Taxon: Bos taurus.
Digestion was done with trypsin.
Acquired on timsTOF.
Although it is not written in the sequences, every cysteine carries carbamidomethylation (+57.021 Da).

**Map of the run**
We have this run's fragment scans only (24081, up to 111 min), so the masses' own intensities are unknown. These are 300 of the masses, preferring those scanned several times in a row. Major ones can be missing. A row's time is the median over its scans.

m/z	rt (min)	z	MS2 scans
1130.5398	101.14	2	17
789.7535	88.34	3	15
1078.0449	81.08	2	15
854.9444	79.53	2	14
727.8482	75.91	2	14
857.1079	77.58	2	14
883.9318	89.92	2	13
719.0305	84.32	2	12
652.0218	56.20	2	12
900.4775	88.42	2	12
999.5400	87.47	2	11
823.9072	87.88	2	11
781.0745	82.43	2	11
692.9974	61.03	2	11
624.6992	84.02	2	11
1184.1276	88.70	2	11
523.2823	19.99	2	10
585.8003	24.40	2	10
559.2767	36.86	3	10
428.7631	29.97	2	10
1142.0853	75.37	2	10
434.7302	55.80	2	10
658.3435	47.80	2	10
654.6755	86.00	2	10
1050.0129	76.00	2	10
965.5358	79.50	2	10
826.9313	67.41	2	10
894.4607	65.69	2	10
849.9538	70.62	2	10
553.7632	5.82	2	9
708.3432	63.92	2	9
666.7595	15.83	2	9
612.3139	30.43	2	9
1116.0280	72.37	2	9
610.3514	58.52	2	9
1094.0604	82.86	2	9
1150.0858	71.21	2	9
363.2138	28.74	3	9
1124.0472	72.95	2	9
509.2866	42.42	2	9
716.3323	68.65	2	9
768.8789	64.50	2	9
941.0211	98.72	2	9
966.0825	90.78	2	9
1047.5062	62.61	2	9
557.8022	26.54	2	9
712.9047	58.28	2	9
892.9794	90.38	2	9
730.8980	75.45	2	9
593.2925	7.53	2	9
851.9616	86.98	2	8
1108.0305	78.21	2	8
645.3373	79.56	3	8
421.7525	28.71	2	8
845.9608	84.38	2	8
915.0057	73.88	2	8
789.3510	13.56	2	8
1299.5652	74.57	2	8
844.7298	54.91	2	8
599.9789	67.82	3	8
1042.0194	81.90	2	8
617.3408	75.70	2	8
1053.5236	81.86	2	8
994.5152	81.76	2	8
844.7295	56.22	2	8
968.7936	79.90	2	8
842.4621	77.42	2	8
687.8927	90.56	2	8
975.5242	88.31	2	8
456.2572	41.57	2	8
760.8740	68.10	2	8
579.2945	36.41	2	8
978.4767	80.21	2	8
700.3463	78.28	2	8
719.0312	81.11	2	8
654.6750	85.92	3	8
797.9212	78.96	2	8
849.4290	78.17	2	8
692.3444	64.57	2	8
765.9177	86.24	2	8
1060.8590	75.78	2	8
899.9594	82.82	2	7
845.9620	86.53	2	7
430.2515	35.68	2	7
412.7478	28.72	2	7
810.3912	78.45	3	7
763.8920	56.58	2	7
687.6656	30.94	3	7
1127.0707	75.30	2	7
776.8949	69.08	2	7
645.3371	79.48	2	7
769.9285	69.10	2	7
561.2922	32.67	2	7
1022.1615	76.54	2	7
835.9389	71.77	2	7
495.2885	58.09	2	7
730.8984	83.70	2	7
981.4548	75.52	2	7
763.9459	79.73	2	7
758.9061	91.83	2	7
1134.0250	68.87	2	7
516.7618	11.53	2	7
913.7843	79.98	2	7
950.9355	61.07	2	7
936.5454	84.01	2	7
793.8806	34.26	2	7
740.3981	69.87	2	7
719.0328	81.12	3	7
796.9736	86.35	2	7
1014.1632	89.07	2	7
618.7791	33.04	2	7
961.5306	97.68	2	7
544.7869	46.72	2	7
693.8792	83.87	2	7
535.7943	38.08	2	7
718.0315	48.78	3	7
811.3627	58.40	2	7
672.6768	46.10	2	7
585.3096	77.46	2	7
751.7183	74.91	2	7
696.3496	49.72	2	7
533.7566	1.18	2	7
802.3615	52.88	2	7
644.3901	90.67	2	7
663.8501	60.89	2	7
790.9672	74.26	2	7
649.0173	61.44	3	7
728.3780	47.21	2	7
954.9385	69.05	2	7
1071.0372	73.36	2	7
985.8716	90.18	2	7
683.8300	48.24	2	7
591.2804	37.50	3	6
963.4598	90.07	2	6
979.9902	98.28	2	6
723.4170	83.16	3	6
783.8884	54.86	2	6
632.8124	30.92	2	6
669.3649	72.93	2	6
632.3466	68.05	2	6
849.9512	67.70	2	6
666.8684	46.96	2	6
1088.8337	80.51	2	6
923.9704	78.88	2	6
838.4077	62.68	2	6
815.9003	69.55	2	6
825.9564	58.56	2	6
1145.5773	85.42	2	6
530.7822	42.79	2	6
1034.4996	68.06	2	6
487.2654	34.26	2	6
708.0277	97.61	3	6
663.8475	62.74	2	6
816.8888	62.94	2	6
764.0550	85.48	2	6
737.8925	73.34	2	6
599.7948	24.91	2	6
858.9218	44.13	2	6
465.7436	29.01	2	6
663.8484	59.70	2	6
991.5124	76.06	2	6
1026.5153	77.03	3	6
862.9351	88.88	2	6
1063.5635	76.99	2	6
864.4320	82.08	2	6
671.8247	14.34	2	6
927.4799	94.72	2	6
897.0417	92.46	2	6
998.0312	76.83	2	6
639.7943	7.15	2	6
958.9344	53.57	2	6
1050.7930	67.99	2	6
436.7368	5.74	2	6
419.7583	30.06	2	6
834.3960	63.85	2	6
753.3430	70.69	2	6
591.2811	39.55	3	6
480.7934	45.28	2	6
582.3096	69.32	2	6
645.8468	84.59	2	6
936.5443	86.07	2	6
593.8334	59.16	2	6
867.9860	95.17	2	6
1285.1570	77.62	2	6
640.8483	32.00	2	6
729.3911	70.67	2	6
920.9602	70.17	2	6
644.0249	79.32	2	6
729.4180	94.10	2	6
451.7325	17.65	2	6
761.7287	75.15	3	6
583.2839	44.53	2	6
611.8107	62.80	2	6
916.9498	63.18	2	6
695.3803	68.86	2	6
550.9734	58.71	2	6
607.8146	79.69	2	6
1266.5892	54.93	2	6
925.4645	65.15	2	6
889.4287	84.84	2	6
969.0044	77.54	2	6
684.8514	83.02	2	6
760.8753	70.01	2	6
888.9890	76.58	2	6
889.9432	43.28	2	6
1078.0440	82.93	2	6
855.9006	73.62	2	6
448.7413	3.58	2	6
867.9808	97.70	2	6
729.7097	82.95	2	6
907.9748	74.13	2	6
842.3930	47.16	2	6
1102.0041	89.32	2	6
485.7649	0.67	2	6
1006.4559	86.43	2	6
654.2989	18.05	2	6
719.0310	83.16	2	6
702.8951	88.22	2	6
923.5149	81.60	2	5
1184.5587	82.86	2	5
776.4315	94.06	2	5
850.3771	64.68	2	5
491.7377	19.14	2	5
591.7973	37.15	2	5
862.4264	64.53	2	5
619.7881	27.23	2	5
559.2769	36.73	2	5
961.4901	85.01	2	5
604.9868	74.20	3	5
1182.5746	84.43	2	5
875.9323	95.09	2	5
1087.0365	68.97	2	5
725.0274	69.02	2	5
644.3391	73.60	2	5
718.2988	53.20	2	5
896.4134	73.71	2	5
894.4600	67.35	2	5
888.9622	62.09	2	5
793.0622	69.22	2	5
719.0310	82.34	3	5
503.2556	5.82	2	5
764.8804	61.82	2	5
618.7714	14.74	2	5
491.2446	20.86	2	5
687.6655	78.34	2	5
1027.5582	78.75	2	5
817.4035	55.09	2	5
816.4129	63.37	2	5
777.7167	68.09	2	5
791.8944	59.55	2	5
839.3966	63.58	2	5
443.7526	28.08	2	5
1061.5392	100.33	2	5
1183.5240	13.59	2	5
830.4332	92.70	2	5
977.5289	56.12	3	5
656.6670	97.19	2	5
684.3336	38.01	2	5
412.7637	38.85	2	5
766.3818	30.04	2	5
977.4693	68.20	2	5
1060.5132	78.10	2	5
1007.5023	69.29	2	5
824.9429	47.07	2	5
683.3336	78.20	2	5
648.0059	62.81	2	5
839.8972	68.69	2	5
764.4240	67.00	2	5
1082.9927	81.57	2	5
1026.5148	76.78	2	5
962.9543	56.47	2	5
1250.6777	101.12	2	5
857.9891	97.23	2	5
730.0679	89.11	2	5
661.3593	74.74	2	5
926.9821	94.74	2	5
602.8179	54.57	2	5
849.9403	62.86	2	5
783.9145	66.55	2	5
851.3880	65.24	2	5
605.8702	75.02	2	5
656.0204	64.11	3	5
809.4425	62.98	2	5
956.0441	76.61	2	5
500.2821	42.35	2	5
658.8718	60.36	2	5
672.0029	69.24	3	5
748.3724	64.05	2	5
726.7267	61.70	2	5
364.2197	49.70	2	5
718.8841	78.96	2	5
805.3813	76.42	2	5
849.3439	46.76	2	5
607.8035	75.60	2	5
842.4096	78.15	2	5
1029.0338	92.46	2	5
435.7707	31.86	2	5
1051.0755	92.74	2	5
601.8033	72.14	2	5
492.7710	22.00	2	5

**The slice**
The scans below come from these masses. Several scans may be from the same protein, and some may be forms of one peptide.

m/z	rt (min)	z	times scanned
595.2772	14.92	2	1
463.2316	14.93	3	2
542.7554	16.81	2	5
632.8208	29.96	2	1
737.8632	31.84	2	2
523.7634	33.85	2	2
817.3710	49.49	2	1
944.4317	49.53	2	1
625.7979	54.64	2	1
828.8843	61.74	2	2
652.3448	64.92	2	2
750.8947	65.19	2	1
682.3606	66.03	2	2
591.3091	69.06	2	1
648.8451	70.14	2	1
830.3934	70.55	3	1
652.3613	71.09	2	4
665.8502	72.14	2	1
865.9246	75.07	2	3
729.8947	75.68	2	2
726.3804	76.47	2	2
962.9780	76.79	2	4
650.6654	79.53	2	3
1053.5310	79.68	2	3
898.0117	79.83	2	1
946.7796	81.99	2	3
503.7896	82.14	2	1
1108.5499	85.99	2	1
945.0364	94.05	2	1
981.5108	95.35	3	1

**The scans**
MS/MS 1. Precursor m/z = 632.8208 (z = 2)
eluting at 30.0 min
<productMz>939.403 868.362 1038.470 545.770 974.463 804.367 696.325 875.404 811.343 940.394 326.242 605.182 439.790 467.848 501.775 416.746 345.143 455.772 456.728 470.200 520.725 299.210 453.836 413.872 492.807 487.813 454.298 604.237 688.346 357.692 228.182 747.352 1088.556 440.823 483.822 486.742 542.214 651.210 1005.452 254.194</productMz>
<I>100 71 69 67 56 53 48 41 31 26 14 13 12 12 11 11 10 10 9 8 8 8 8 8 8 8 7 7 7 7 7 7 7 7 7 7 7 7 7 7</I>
Top candidate: ILVAGDTM[Oxidation]DSVK, 0.90
Protein: AP-2 complex subunit alpha-2 (AP2A2, Q0VCK5)
Explained peaks: y6 at 696.325 | y7 at 811.343 | y8 at 868.362 | y9 at 939.403 | y9^2 at 470.200 | y10 at 1038.470 | b3 at 326.242 | b5 at 454.298 | y8-CH4SO at 804.367 | y9-CH4SO at 875.404

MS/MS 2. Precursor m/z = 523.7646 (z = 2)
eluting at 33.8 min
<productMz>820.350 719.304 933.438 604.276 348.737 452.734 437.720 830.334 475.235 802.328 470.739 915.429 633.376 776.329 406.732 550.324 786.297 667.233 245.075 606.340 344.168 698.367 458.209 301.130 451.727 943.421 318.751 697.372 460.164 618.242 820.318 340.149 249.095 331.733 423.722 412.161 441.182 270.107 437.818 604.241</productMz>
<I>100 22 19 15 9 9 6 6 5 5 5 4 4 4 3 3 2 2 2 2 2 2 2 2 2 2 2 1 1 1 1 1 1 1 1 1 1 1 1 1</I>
Top candidate: IITDENWR, 0.99
Protein: Thioredoxin-related transmembrane protein 1 (TMX1, Q0Z7W6)
Explained peaks: y3 at 475.235 | y4 at 604.276 | y5 at 719.304 | y6 at 820.350 | y7 at 933.438 | y2-NH3 at 344.168 | y3-NH3 at 458.209 | y7-H2O at 915.429 | internal-DE at 245.075 | internal-TDEN at 460.164

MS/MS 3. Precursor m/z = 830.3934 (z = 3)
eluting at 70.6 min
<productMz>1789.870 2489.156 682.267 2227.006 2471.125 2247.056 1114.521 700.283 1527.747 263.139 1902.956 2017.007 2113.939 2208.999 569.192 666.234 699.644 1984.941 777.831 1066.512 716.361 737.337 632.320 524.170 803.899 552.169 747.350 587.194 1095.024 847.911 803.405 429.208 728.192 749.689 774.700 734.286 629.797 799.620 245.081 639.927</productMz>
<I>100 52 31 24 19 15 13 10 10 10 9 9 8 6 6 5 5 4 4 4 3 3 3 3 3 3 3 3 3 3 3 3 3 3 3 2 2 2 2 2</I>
Top candidate: ENGGDNLPSPTGSGDRPLPDHIPF, 0.90
Protein: Tumor protein D52-like 2 (TPD52L2, Q3SYU8)
Explained peaks: y2 at 263.139 | y11^2 at 632.320 | y15^2 at 803.405 | y17 at 1789.870 | y18 at 1902.956 | y19 at 2017.007 | y20^2 at 1066.512 | y21^2 at 1095.024 | b6 at 587.194 | b7 at 700.283 | b16^2 at 777.831 | b21 at 2113.939 | b22 at 2227.006 | y22-H2O^2 at 1114.521 | b6-H2O at 569.192 | b7-H2O at 682.267 | b22-H2O at 2208.999 | precursor at 2489.156 | y15^2 13C at 803.899

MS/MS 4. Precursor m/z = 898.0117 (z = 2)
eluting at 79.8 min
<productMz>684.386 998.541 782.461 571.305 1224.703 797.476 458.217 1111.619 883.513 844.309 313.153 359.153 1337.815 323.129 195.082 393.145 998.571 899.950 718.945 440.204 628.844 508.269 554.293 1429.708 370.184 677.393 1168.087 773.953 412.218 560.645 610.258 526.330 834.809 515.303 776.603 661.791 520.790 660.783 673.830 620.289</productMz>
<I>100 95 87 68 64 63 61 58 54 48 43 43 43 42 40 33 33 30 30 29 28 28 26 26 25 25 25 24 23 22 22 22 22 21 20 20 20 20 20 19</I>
Top candidate: ETQVILLDTPGLISPAK, 0.90
Protein: GTPase Era, mitochondrial (ERAL1, A5PK43)
Explained peaks: y8 at 782.461 | y9 at 883.513 | y10 at 998.541 | y11 at 1111.619 | y12 at 1224.703 | y13 at 1337.815 | y14^2 at 718.945 | b3 at 359.153 | b4 at 458.217 | b5 at 571.305 | b6 at 684.386 | b7 at 797.476 | y15-H2O^2 at 773.953 | b4-H2O at 440.204

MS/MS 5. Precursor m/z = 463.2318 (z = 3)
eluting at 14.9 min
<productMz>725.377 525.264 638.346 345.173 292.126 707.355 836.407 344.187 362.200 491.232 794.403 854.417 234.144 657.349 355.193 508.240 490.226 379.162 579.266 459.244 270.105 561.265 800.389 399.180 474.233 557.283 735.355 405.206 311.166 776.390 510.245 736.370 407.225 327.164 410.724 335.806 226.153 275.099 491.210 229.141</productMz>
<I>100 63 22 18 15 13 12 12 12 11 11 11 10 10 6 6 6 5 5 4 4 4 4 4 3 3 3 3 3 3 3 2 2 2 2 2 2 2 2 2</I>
Top candidate: unknown

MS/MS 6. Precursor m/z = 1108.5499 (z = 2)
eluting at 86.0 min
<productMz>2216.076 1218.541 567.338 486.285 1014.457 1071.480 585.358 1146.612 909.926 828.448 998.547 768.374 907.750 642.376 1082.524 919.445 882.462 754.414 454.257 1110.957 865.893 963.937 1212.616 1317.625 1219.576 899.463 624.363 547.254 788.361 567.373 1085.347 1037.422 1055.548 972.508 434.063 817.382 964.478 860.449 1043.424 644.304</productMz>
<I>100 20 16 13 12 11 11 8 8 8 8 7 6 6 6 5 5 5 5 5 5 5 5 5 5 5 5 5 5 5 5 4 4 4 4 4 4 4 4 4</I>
Top candidate: TALLSVGADAVFGPEGSPWEGR, 0.99
Protein: Immunoglobulin superfamily member 3 (IGSF3, A0AAA9SW71)
Explained peaks: y4 at 547.254 | y5 at 644.304 | y7 at 788.361 | y9 at 1014.457 | y10 at 1071.480 | y11 at 1218.541 | y12 at 1317.625 | y17^2 at 865.893 | b5 at 486.285 | b6 at 585.358 | b7 at 642.376 | b9 at 828.448 | b10 at 899.463 | b11 at 998.547 | b6-H2O at 567.338 | b7-H2O at 624.363 | precursor at 2216.076

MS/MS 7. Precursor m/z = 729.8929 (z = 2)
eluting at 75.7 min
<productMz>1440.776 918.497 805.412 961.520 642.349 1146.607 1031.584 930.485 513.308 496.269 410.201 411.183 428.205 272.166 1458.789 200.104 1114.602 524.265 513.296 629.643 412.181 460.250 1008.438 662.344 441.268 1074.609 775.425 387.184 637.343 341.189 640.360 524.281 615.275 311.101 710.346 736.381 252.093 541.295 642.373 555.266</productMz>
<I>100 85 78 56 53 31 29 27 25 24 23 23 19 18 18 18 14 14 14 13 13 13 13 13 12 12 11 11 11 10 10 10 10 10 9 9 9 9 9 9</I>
Top candidate: QALDILYEQLPR, 0.99
Protein: Phospholipase B1, membrane-associated (PLB1, A0A3Q1LV96)
Explained peaks: y2 at 272.166 | y4 at 513.308 | y5 at 642.349 | y6 at 805.412 | y7 at 918.497 | y8 at 1031.584 | y9 at 1146.607 | b2 at 200.104 | b4 at 428.205 | b5 at 541.295 | b4-H2O at 410.201 | b4-NH3 at 411.183 | b5-NH3 at 524.265 | b6-NH3 at 637.343 | a5 at 513.296 | precursor at 1458.789

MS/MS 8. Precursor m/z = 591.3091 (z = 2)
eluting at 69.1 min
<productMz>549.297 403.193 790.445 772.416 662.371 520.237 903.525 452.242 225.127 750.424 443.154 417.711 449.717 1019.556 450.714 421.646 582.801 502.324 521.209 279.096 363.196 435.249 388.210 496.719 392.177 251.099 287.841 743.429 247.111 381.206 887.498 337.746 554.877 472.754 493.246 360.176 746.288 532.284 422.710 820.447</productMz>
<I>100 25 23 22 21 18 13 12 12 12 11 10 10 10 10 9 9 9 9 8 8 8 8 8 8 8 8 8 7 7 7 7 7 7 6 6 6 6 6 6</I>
Top candidate: YDLQLPAFSK, 0.99
Protein: IQ motif containing GTPase activating protein 3 (IQGAP3, A0AAF6DLK2)
Explained peaks: y3 at 381.206 | y4 at 452.242 | y5 at 549.297 | y6 at 662.371 | y7 at 790.445 | y8 at 903.525 | b2 at 279.096 | b3 at 392.177 | b4 at 520.237 | y3-H2O at 363.196 | y5-NH3 at 532.284 | y7-H2O at 772.416 | a2 at 251.099 | precursor-NH3^2 at 582.801 | internal-PAFS at 403.193

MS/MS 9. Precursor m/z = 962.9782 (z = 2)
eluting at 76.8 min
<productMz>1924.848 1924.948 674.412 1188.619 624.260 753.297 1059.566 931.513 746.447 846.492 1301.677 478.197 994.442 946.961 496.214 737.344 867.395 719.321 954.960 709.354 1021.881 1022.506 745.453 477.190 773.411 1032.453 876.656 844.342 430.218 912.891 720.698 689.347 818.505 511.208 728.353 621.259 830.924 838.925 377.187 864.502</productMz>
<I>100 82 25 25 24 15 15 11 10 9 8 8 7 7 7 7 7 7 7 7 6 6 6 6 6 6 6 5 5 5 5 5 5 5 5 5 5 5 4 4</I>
Top candidate: TM[Oxidation]VEFLEQGEATLSVVR, 0.90
Protein: Oxaloacetate tautomerase FAHD2B, mitochondrial (FAHD2B, Q2KIB0) (or a close relative)
Explained peaks: y6 at 674.412 | y7 at 745.453 | y9 at 931.513 | y10 at 1059.566 | y11 at 1188.619 | y12 at 1301.677 | y15^2 at 838.925 | b4 at 477.190 | b5 at 624.260 | b6 at 737.344 | b8 at 994.442 | a6 at 709.354 | precursor at 1924.948

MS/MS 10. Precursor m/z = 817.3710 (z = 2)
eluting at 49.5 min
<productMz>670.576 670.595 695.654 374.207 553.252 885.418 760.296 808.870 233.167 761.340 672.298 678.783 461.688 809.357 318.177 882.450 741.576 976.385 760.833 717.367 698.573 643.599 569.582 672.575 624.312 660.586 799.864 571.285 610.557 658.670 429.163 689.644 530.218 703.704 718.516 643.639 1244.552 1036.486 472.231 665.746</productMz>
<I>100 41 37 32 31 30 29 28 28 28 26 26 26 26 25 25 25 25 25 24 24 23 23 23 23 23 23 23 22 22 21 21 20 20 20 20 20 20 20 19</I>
Top candidate: IFGTDSQFNAYNEK, 0.90
Protein: SC4MOL protein (MSMO1, A6H7G3)
Explained peaks: y4 at 553.252 | y7 at 885.418 | y13^2 at 760.833 | b3 at 318.177 | b11 at 1244.552 | y12-NH3^2 at 678.783 | a2 at 233.167 | precursor-NH3^2 at 808.870 | y13^2 13C at 761.340

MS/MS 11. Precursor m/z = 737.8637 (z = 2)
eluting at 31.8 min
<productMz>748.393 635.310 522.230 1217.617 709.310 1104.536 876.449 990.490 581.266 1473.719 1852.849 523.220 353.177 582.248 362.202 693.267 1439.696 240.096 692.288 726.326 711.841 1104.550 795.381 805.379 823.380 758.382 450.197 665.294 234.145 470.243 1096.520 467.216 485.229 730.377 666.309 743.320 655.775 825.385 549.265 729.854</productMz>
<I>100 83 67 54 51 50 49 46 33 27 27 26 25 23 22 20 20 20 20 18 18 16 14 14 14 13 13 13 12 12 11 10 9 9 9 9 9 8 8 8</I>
Top candidate: EQLNNQILCQSK, 0.99
Protein: Unconventional myosin-Vb (MYO5B, A0A3Q1MKF2)
Explained peaks: y2 at 234.145 | y3 at 362.202 | y4 at 522.230 | y5 at 635.310 | y6 at 748.393 | y7 at 876.449 | y8 at 990.490 | y9 at 1104.536 | y10 at 1217.617 | b4 at 485.229 | y6-H2O at 730.377 | b2-H2O at 240.096 | b3-H2O at 353.177 | b4-H2O at 467.216 | b5-H2O at 581.266 | b5-NH3 at 582.248 | b6-H2O at 709.310 | b7-NH3 at 823.380

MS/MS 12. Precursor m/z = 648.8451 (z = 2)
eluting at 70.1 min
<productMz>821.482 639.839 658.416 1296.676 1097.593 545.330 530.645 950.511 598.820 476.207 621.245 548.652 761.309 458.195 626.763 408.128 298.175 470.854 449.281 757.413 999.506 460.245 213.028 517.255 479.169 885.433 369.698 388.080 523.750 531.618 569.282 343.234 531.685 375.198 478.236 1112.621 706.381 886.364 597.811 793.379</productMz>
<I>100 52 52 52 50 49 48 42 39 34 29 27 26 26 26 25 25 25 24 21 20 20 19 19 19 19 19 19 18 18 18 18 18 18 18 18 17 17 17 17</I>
Top candidate: QAFEYISVALR, 0.90
Protein: Spastin (SPAST, A2VDN5)
Explained peaks: y5 at 545.330 | y6 at 658.416 | y7 at 821.482 | y8 at 950.511 | y9 at 1097.593 | b4 at 476.207 | b4-H2O at 458.195 | precursor-H2O^2 at 639.839 | precursor at 1296.676

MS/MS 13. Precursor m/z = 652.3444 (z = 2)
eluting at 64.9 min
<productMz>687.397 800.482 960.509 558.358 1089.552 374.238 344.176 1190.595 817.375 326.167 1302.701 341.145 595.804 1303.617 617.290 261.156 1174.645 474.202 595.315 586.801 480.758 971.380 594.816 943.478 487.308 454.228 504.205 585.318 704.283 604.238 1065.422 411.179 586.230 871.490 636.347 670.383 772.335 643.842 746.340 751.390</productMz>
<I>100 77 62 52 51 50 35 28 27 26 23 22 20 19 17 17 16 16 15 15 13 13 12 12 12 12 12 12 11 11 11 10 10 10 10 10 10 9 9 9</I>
Top candidate: LTECLEAILNK, 0.99
Protein: AP-2 complex subunit alpha-2 (AP2A2, Q0VCK5)
Explained peaks: y2 at 261.156 | y3 at 374.238 | y5 at 558.358 | y6 at 687.397 | y7 at 800.482 | y8 at 960.509 | y8^2 at 480.758 | y9 at 1089.552 | y10 at 1190.595 | y10^2 at 595.804 | b3 at 344.176 | b4 at 504.205 | b5 at 617.290 | b6 at 746.340 | b7 at 817.375 | y8-NH3 at 943.478 | y10-H2O^2 at 586.801 | b3-H2O at 326.167 | precursor-NH3^2 at 643.842

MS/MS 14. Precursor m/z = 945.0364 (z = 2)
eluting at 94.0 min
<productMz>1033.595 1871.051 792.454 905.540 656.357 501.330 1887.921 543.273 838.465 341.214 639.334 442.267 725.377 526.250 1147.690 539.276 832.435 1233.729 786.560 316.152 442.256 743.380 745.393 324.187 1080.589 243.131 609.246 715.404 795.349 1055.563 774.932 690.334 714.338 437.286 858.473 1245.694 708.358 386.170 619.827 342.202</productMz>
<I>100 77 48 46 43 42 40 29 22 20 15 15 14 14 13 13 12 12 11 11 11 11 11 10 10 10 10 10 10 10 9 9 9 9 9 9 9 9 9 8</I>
Top candidate: QVLSDLSIQIYQQLIK, 0.99
Protein: Unconventional myosin-Vb (MYO5B, A0A3Q1MKF2)
Explained peaks: y4 at 501.330 | y6 at 792.454 | y7 at 905.540 | y8 at 1033.595 | y10 at 1233.729 | y13^2 at 774.932 | b3 at 341.214 | b5 at 543.273 | b6 at 656.357 | b7 at 743.380 | b3-NH3 at 324.187 | b5-NH3 at 526.250 | b6-NH3 at 639.334 | b7-H2O at 725.377 | b8-H2O at 838.465 | b10-NH3 at 1080.589

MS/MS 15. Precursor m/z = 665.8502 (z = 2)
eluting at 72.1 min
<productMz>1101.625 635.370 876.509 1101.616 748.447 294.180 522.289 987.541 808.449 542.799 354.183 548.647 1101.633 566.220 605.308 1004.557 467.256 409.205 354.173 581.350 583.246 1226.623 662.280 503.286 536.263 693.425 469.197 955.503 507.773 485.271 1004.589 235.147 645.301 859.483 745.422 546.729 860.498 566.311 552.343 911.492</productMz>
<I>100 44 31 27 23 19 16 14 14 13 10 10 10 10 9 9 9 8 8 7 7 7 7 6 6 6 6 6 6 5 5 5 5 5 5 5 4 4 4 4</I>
Top candidate: NDPQQLLLDFK, 0.99
Protein: Unconventional myosin-Vb (MYO5B, A0A3Q1MKF2)
Explained peaks: y2 at 294.180 | y3 at 409.205 | y4 at 522.289 | y5 at 635.370 | y6 at 748.447 | y7 at 876.509 | y8 at 1004.589 | y9 at 1101.633 | b5 at 583.246 | y7-NH3 at 859.483 | y8-NH3 at 987.541 | y9-NH3^2 at 542.799 | b5-NH3 at 566.220 | internal-PQQ at 354.173 | internal-PQQL at 467.256 | internal-PQQLLL at 693.425

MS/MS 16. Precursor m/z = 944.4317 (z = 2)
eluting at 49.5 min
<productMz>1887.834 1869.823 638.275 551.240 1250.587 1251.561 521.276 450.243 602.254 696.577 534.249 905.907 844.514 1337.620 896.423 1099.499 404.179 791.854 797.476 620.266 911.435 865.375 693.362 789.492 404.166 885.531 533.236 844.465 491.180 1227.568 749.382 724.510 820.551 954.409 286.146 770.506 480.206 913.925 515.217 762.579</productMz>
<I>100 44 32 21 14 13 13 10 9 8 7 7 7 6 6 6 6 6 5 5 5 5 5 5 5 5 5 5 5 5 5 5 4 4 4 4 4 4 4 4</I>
Top candidate: ASFSSASPEQM[Oxidation]DLAFQR, 0.90
Protein: Kynurenine/alpha-aminoadipate aminotransferase, mitochondrial (AADAT, Q5E9N4)
Explained peaks: y3 at 450.243 | y4 at 521.276 | y6 at 749.382 | y7 at 896.423 | y10 at 1250.587 | y11 at 1337.620 | y14^2 at 791.854 | y15^2 at 865.375 | b5 at 480.206 | b6 at 551.240 | b7 at 638.275 | y2-NH3 at 286.146 | b6-H2O at 533.236 | b7-H2O at 620.266 | precursor at 1887.834
Looks chimeric with: VADFTEQYNEQYGAVR (2+), giving b5 at 534.249 | y6 at 693.362 | b8 at 954.409 | y10 at 1227.568

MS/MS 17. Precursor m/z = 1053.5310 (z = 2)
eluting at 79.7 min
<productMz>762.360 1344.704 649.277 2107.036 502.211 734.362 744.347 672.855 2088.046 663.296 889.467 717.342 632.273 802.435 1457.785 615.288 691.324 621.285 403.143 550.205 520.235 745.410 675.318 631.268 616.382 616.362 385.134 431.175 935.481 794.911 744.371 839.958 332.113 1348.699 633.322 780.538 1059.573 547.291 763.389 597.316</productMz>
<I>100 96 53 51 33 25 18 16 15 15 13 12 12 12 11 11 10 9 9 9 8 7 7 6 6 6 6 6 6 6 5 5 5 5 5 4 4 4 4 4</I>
Top candidate: ESDVAFIPTSGLSGENLITR, 0.99
Protein: HBS1-like protein (HBS1L, Q2KHZ2)
Explained peaks: y6 at 745.410 | y7 at 802.435 | y8 at 889.467 | y10 at 1059.573 | y13 at 1344.704 | y13^2 at 672.855 | y14 at 1457.785 | b4 at 431.175 | b5 at 502.211 | b6 at 649.277 | b7 at 762.360 | b6-H2O at 631.268 | b7-H2O at 744.347 | a6 at 621.285 | a7 at 734.362

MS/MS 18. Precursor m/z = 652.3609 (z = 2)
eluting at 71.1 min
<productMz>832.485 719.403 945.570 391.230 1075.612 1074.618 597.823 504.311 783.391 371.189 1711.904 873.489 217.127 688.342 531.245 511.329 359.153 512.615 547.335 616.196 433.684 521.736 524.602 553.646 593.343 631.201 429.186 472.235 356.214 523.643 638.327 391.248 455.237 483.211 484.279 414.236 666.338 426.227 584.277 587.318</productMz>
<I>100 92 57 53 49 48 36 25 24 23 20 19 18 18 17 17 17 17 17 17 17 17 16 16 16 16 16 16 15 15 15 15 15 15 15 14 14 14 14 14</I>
Top candidate: TQELLSQLPFK, 0.99
Protein: Glutaredoxin-1 (GLRX, P10575)
Explained peaks: y3 at 391.230 | y4 at 504.311 | y6 at 719.403 | y7 at 832.485 | y8 at 945.570 | y9 at 1074.618 | b3 at 359.153 | b4 at 472.235 | internal-ELL at 356.214 | internal-QEL at 371.189 | y9 13C at 1075.612

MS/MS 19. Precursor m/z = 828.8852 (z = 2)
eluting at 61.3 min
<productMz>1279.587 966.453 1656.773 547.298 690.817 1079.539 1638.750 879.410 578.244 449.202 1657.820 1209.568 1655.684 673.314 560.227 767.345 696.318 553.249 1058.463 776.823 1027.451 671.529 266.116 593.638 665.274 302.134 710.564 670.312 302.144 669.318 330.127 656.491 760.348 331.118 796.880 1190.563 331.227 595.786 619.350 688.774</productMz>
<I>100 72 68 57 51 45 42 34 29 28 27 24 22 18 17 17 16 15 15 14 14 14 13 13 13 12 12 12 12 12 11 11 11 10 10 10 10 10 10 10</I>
Top candidate: FTAEELSNM[Oxidation]ASELAK, 0.90
Protein: IQ motif containing GTPase activating protein 3 (IQGAP3, A0AAF6DLK2)
Explained peaks: y9 at 966.453 | y10 at 1079.539 | y12^2 at 669.318 | b4 at 449.202 | b5 at 578.244 | y11-H2O at 1190.563 | y11-H2O^2 at 595.786 | y13-NH3^2 at 696.318 | b5-H2O at 560.227 | b6-H2O at 673.314 | b7-H2O at 760.348 | precursor at 1656.773 | internal-TAE at 302.134 | internal-AEE at 330.127

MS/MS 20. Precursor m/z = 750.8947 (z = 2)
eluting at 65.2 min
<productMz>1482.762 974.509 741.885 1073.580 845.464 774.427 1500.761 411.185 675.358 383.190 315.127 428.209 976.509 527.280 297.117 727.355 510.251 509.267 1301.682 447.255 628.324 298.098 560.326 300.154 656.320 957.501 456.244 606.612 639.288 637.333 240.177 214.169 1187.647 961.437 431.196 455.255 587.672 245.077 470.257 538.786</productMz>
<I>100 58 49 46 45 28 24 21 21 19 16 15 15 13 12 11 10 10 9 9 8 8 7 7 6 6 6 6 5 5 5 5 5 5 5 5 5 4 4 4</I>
Top candidate: QADIVEAVDIASAAK, 0.99
Protein: WD repeat-containing protein 46 (WDR46, Q5EA82)
Explained peaks: y5 at 447.255 | y7 at 675.358 | y8 at 774.427 | y9 at 845.464 | y10 at 974.509 | y11 at 1073.580 | y13 at 1301.682 | b3 at 315.127 | b4 at 428.209 | b5 at 527.280 | b6 at 656.320 | b7 at 727.355 | b3-H2O at 297.117 | b3-NH3 at 298.098 | b4-NH3 at 411.185 | b5-H2O at 509.267 | b5-NH3 at 510.251 | b6-NH3 at 639.288 | a6 at 628.324 | precursor-H2O^2 at 741.885 | internal-ADI at 300.154

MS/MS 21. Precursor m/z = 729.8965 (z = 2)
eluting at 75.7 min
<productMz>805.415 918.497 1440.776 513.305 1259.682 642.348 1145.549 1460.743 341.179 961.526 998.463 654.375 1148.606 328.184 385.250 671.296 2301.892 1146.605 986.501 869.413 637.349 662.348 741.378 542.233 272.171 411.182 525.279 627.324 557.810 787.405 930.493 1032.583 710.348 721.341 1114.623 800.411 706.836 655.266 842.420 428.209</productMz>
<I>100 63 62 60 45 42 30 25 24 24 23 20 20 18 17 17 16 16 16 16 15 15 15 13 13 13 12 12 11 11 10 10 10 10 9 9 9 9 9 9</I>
The same precursor as scan 7 and at about the same time. Shared peaks include that scan's b4, y2, y4, y5, y6, y7 and y9.
Top candidate: QALDILYEQLPR, 0.99
Protein: Phospholipase B1, membrane-associated (PLB1, A0A3Q1LV96)
Explained peaks: y2 at 272.171 | y3 at 385.250 | y4 at 513.305 | y5 at 642.348 | y6 at 805.415 | y7 at 918.497 | y9 at 1146.605 | y10 at 1259.682 | b4 at 428.209 | b6 at 654.375 | y6-H2O at 787.405 | b4-NH3 at 411.182 | b6-NH3 at 637.349 | b7-NH3 at 800.411

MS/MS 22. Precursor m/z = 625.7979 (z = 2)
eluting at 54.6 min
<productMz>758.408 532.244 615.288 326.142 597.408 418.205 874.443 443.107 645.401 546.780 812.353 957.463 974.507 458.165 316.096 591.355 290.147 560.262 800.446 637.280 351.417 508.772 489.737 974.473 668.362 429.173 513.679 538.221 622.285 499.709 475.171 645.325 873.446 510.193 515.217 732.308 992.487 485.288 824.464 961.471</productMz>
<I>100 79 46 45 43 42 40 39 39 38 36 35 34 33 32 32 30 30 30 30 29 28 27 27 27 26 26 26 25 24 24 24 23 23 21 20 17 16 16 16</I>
Top candidate: EFTDLLNQDR, 0.99
Protein: Transcription factor AP-2 gamma (TFAP2C, A0AAA9T8N1)
Explained peaks: y2 at 290.147 | y3 at 418.205 | y4 at 532.244 | y5 at 645.325 | y6 at 758.408 | y7 at 873.446 | y8 at 974.507 | b8 at 961.471 | y4-NH3 at 515.217 | y8-NH3 at 957.463

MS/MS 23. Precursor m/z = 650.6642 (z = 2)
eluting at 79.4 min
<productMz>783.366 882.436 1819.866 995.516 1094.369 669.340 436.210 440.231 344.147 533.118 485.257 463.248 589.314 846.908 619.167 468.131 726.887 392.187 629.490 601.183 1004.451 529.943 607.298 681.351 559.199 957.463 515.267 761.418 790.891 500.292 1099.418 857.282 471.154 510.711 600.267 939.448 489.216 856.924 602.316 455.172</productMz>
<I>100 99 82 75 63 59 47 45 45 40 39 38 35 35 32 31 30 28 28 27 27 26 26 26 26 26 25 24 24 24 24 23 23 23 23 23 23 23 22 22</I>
Top candidate: unassigned

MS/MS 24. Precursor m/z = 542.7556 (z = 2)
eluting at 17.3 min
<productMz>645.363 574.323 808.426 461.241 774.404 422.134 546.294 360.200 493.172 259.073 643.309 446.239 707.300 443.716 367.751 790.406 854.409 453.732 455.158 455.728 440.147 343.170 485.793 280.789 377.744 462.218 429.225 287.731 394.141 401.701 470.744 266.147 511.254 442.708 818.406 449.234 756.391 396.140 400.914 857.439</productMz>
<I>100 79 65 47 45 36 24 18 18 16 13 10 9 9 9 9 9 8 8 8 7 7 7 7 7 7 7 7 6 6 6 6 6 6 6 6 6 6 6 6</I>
Top candidate: EM[Oxidation]YALTQGR, 0.99
Protein: Dihydroorotate dehydrogenase (quinone), mitochondrial (DHODH, Q5E9W3)
Explained peaks: y3 at 360.200 | y4 at 461.241 | y5 at 574.323 | y6 at 645.363 | y7 at 808.426 | b3 at 440.147 | y3-NH3 at 343.170 | y7-H2O at 790.406 | b2-H2O at 259.073 | b3-H2O at 422.134 | b4-H2O at 493.172 | b6-H2O at 707.300 | internal-YALT at 449.234

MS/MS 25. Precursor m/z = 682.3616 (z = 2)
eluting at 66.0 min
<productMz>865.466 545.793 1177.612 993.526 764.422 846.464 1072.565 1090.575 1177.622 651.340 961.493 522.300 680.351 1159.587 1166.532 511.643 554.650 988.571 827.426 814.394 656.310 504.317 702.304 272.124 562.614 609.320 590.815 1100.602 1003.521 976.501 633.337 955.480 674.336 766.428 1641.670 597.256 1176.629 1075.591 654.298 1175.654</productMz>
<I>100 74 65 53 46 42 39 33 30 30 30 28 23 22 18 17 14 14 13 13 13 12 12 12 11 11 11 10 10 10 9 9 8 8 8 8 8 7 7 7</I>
Top candidate: SVSPQTLEAYIR, 0.99
Protein: Spastin (SPAST, A2VDN5)
Explained peaks: y4 at 522.300 | y5 at 651.340 | y6 at 764.422 | y7 at 865.466 | y8 at 993.526 | y9 at 1090.575 | y9^2 at 545.793 | y10 at 1177.622 | y5-H2O at 633.337 | y8-NH3 at 976.501 | y9-H2O at 1072.565 | y10-H2O at 1159.587

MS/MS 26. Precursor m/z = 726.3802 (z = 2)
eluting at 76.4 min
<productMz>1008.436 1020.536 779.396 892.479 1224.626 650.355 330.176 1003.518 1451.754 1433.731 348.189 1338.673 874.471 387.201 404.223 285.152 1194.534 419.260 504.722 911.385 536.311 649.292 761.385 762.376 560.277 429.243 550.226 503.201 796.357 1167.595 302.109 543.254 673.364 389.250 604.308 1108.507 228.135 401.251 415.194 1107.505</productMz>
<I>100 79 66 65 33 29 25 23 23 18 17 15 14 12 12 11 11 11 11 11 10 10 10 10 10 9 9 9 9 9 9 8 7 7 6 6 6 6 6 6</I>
Top candidate: LNGFQLENFTLR, 0.99
Protein: Insulin like growth factor 2 mRNA binding protein 3 (IGF2BP3, A0AAA9S0Y0)
Explained peaks: y3 at 389.250 | y4 at 536.311 | y5 at 650.355 | y6 at 779.396 | y7 at 892.479 | y8 at 1020.536 | y9 at 1167.595 | y10 at 1224.626 | y11 at 1338.673 | b2 at 228.135 | b3 at 285.152 | b5 at 560.277 | b6 at 673.364 | y6-H2O at 761.385 | y6-NH3 at 762.376 | y7-H2O at 874.471 | y8-NH3 at 1003.518 | y10-NH3^2 at 604.308 | b4-NH3 at 415.194 | b5-NH3 at 543.254 | precursor at 1451.754

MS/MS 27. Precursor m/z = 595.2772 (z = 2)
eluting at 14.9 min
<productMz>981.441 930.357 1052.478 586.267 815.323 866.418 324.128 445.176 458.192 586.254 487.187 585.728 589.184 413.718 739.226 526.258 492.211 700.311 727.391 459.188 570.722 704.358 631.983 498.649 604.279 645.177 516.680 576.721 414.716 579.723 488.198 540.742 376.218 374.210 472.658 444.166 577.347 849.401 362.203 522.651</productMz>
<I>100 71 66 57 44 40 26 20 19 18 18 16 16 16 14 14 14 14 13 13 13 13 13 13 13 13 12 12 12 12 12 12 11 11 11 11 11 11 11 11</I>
Top candidate: HADYVNDDLK, 0.99
Protein: Unconventional myosin-Vb (MYO5B, A0A3Q1MKF2)
Explained peaks: y5 at 604.279 | y7 at 866.418 | y8 at 981.441 | y9 at 1052.478 | b3 at 324.128 | b4 at 487.187 | b5 at 586.267 | b6 at 700.311 | b7 at 815.323 | b8 at 930.357 | y7-NH3 at 849.401 | internal-VNDD at 444.166

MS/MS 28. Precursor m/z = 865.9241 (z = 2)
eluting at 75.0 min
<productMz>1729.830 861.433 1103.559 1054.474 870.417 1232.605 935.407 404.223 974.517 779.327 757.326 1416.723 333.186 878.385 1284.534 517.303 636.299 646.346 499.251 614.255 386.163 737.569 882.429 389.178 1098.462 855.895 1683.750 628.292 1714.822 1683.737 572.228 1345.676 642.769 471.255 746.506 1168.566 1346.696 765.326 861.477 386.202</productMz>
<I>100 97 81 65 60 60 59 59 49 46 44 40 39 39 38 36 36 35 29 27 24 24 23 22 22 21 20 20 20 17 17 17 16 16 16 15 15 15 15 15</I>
Top candidate: NAEALEELSQELAASR, 0.99
Protein: Dehydrogenase/reductase SDR family member 7B (DHRS7B, Q3T0R4)
Explained peaks: y3 at 333.186 | y4 at 404.223 | y5 at 517.303 | y6 at 646.346 | y8 at 861.433 | y9 at 974.517 | y10 at 1103.559 | y11 at 1232.605 | y12 at 1345.676 | y13 at 1416.723 | b4 at 386.163 | b5 at 499.251 | b6 at 628.292 | b7 at 757.326 | b8 at 870.417 | a5 at 471.255

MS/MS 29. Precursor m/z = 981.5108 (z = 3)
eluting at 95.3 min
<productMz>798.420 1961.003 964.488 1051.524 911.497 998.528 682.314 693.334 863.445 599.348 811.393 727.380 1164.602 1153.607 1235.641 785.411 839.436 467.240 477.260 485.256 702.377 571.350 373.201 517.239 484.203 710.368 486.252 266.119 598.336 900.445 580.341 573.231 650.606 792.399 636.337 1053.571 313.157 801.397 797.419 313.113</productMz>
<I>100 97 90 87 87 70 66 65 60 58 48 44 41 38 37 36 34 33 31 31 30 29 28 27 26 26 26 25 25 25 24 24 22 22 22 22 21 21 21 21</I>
Top candidate: not identified

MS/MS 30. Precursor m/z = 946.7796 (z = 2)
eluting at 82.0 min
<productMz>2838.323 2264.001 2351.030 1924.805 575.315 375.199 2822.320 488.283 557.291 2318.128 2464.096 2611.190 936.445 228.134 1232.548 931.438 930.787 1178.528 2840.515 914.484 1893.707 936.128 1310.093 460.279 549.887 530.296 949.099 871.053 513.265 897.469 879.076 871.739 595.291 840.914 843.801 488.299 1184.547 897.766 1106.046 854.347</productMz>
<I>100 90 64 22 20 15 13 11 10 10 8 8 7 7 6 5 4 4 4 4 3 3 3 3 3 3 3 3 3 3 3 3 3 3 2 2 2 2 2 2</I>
Top candidate: unidentified

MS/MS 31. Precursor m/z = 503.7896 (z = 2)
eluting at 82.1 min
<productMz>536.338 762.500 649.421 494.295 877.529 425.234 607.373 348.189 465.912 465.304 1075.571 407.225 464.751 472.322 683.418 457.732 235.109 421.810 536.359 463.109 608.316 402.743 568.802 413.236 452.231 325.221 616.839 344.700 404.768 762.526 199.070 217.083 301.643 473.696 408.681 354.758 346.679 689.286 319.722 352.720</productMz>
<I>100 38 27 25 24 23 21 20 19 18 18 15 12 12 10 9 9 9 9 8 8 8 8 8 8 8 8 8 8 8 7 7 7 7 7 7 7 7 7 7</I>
Top candidate: EDIILLYK, 0.98
Protein: Regulator of G protein signaling like 1 (RGSL1, A0AAA9TLT5)
Explained peaks: y4 at 536.338 | y5 at 649.421 | y6 at 762.500 | y7 at 877.529

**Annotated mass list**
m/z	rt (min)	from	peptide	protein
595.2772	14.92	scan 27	HADYVNDDLK	MYO5B
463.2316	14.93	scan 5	unknown	-
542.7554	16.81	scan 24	EM[Oxidation]YALTQGR	DHODH
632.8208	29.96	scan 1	ILVAGDTM[Oxidation]DSVK	AP2A2
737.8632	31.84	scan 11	EQLNNQILCQSK	MYO5B
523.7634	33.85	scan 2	IITDENWR	TMX1
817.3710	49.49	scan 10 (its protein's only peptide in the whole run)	IFGTDSQFNAYNEK	MSMO1 (rests on one peptide)
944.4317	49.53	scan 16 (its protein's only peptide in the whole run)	ASFSSASPEQM[Oxidation]DLAFQR	AADAT (rests on one peptide)
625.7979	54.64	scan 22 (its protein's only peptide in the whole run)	EFTDLLNQDR	TFAP2C (rests on one peptide)
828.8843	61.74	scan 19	FTAEELSNM[Oxidation]ASELAK	IQGAP3
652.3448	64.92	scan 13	LTECLEAILNK	AP2A2
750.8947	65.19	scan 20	QADIVEAVDIASAAK	WDR46
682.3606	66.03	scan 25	SVSPQTLEAYIR	SPAST
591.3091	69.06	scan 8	YDLQLPAFSK	IQGAP3
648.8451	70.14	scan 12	QAFEYISVALR	SPAST
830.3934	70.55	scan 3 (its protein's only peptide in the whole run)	ENGGDNLPSPTGSGDRPLPDHIPF	TPD52L2 (rests on one peptide)
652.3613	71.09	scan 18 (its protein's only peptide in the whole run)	TQELLSQLPFK	GLRX (rests on one peptide)
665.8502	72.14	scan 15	NDPQQLLLDFK	MYO5B
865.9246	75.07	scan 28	NAEALEELSQELAASR	DHRS7B
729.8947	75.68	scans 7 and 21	QALDILYEQLPR	PLB1
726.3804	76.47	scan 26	LNGFQLENFTLR	IGF2BP3
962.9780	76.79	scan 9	TM[Oxidation]VEFLEQGEATLSVVR	FAHD2B (or a close relative)
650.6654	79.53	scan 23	unknown	-
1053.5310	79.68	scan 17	ESDVAFIPTSGLSGENLITR	HBS1L
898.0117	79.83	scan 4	ETQVILLDTPGLISPAK	ERAL1
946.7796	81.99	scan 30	unknown	-
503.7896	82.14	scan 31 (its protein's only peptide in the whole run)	EDIILLYK	RGSL1 (rests on one peptide)
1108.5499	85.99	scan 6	TALLSVGADAVFGPEGSPWEGR	IGSF3
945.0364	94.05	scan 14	QVLSDLSIQIYQQLIK	MYO5B
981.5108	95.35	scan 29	unknown	-

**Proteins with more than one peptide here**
- Scans 1 and 13: 2 peptides of AP-2 complex subunit alpha-2 (AP2A2, Q0VCK5). These scans cover residues 154-165 and 280-290 of its 938 residues.
- Scans 8 and 19: 2 peptides of IQ motif containing GTPase activating protein 3 (IQGAP3, A0AAF6DLK2). These scans cover residues 167-191 of its 1700 residues.
- Scans 11, 14, 15 and 27: 4 peptides of Unconventional myosin-Vb (MYO5B, A0A3Q1MKF2). These scans cover residues 1028-1039, 1509-1518, 1590-1605 and 1803-1813 of its 1846 residues.
- Scans 12 and 25: 2 peptides of Spastin (SPAST, A2VDN5). These scans cover residues 120-130 and 593-604 of its 614 residues.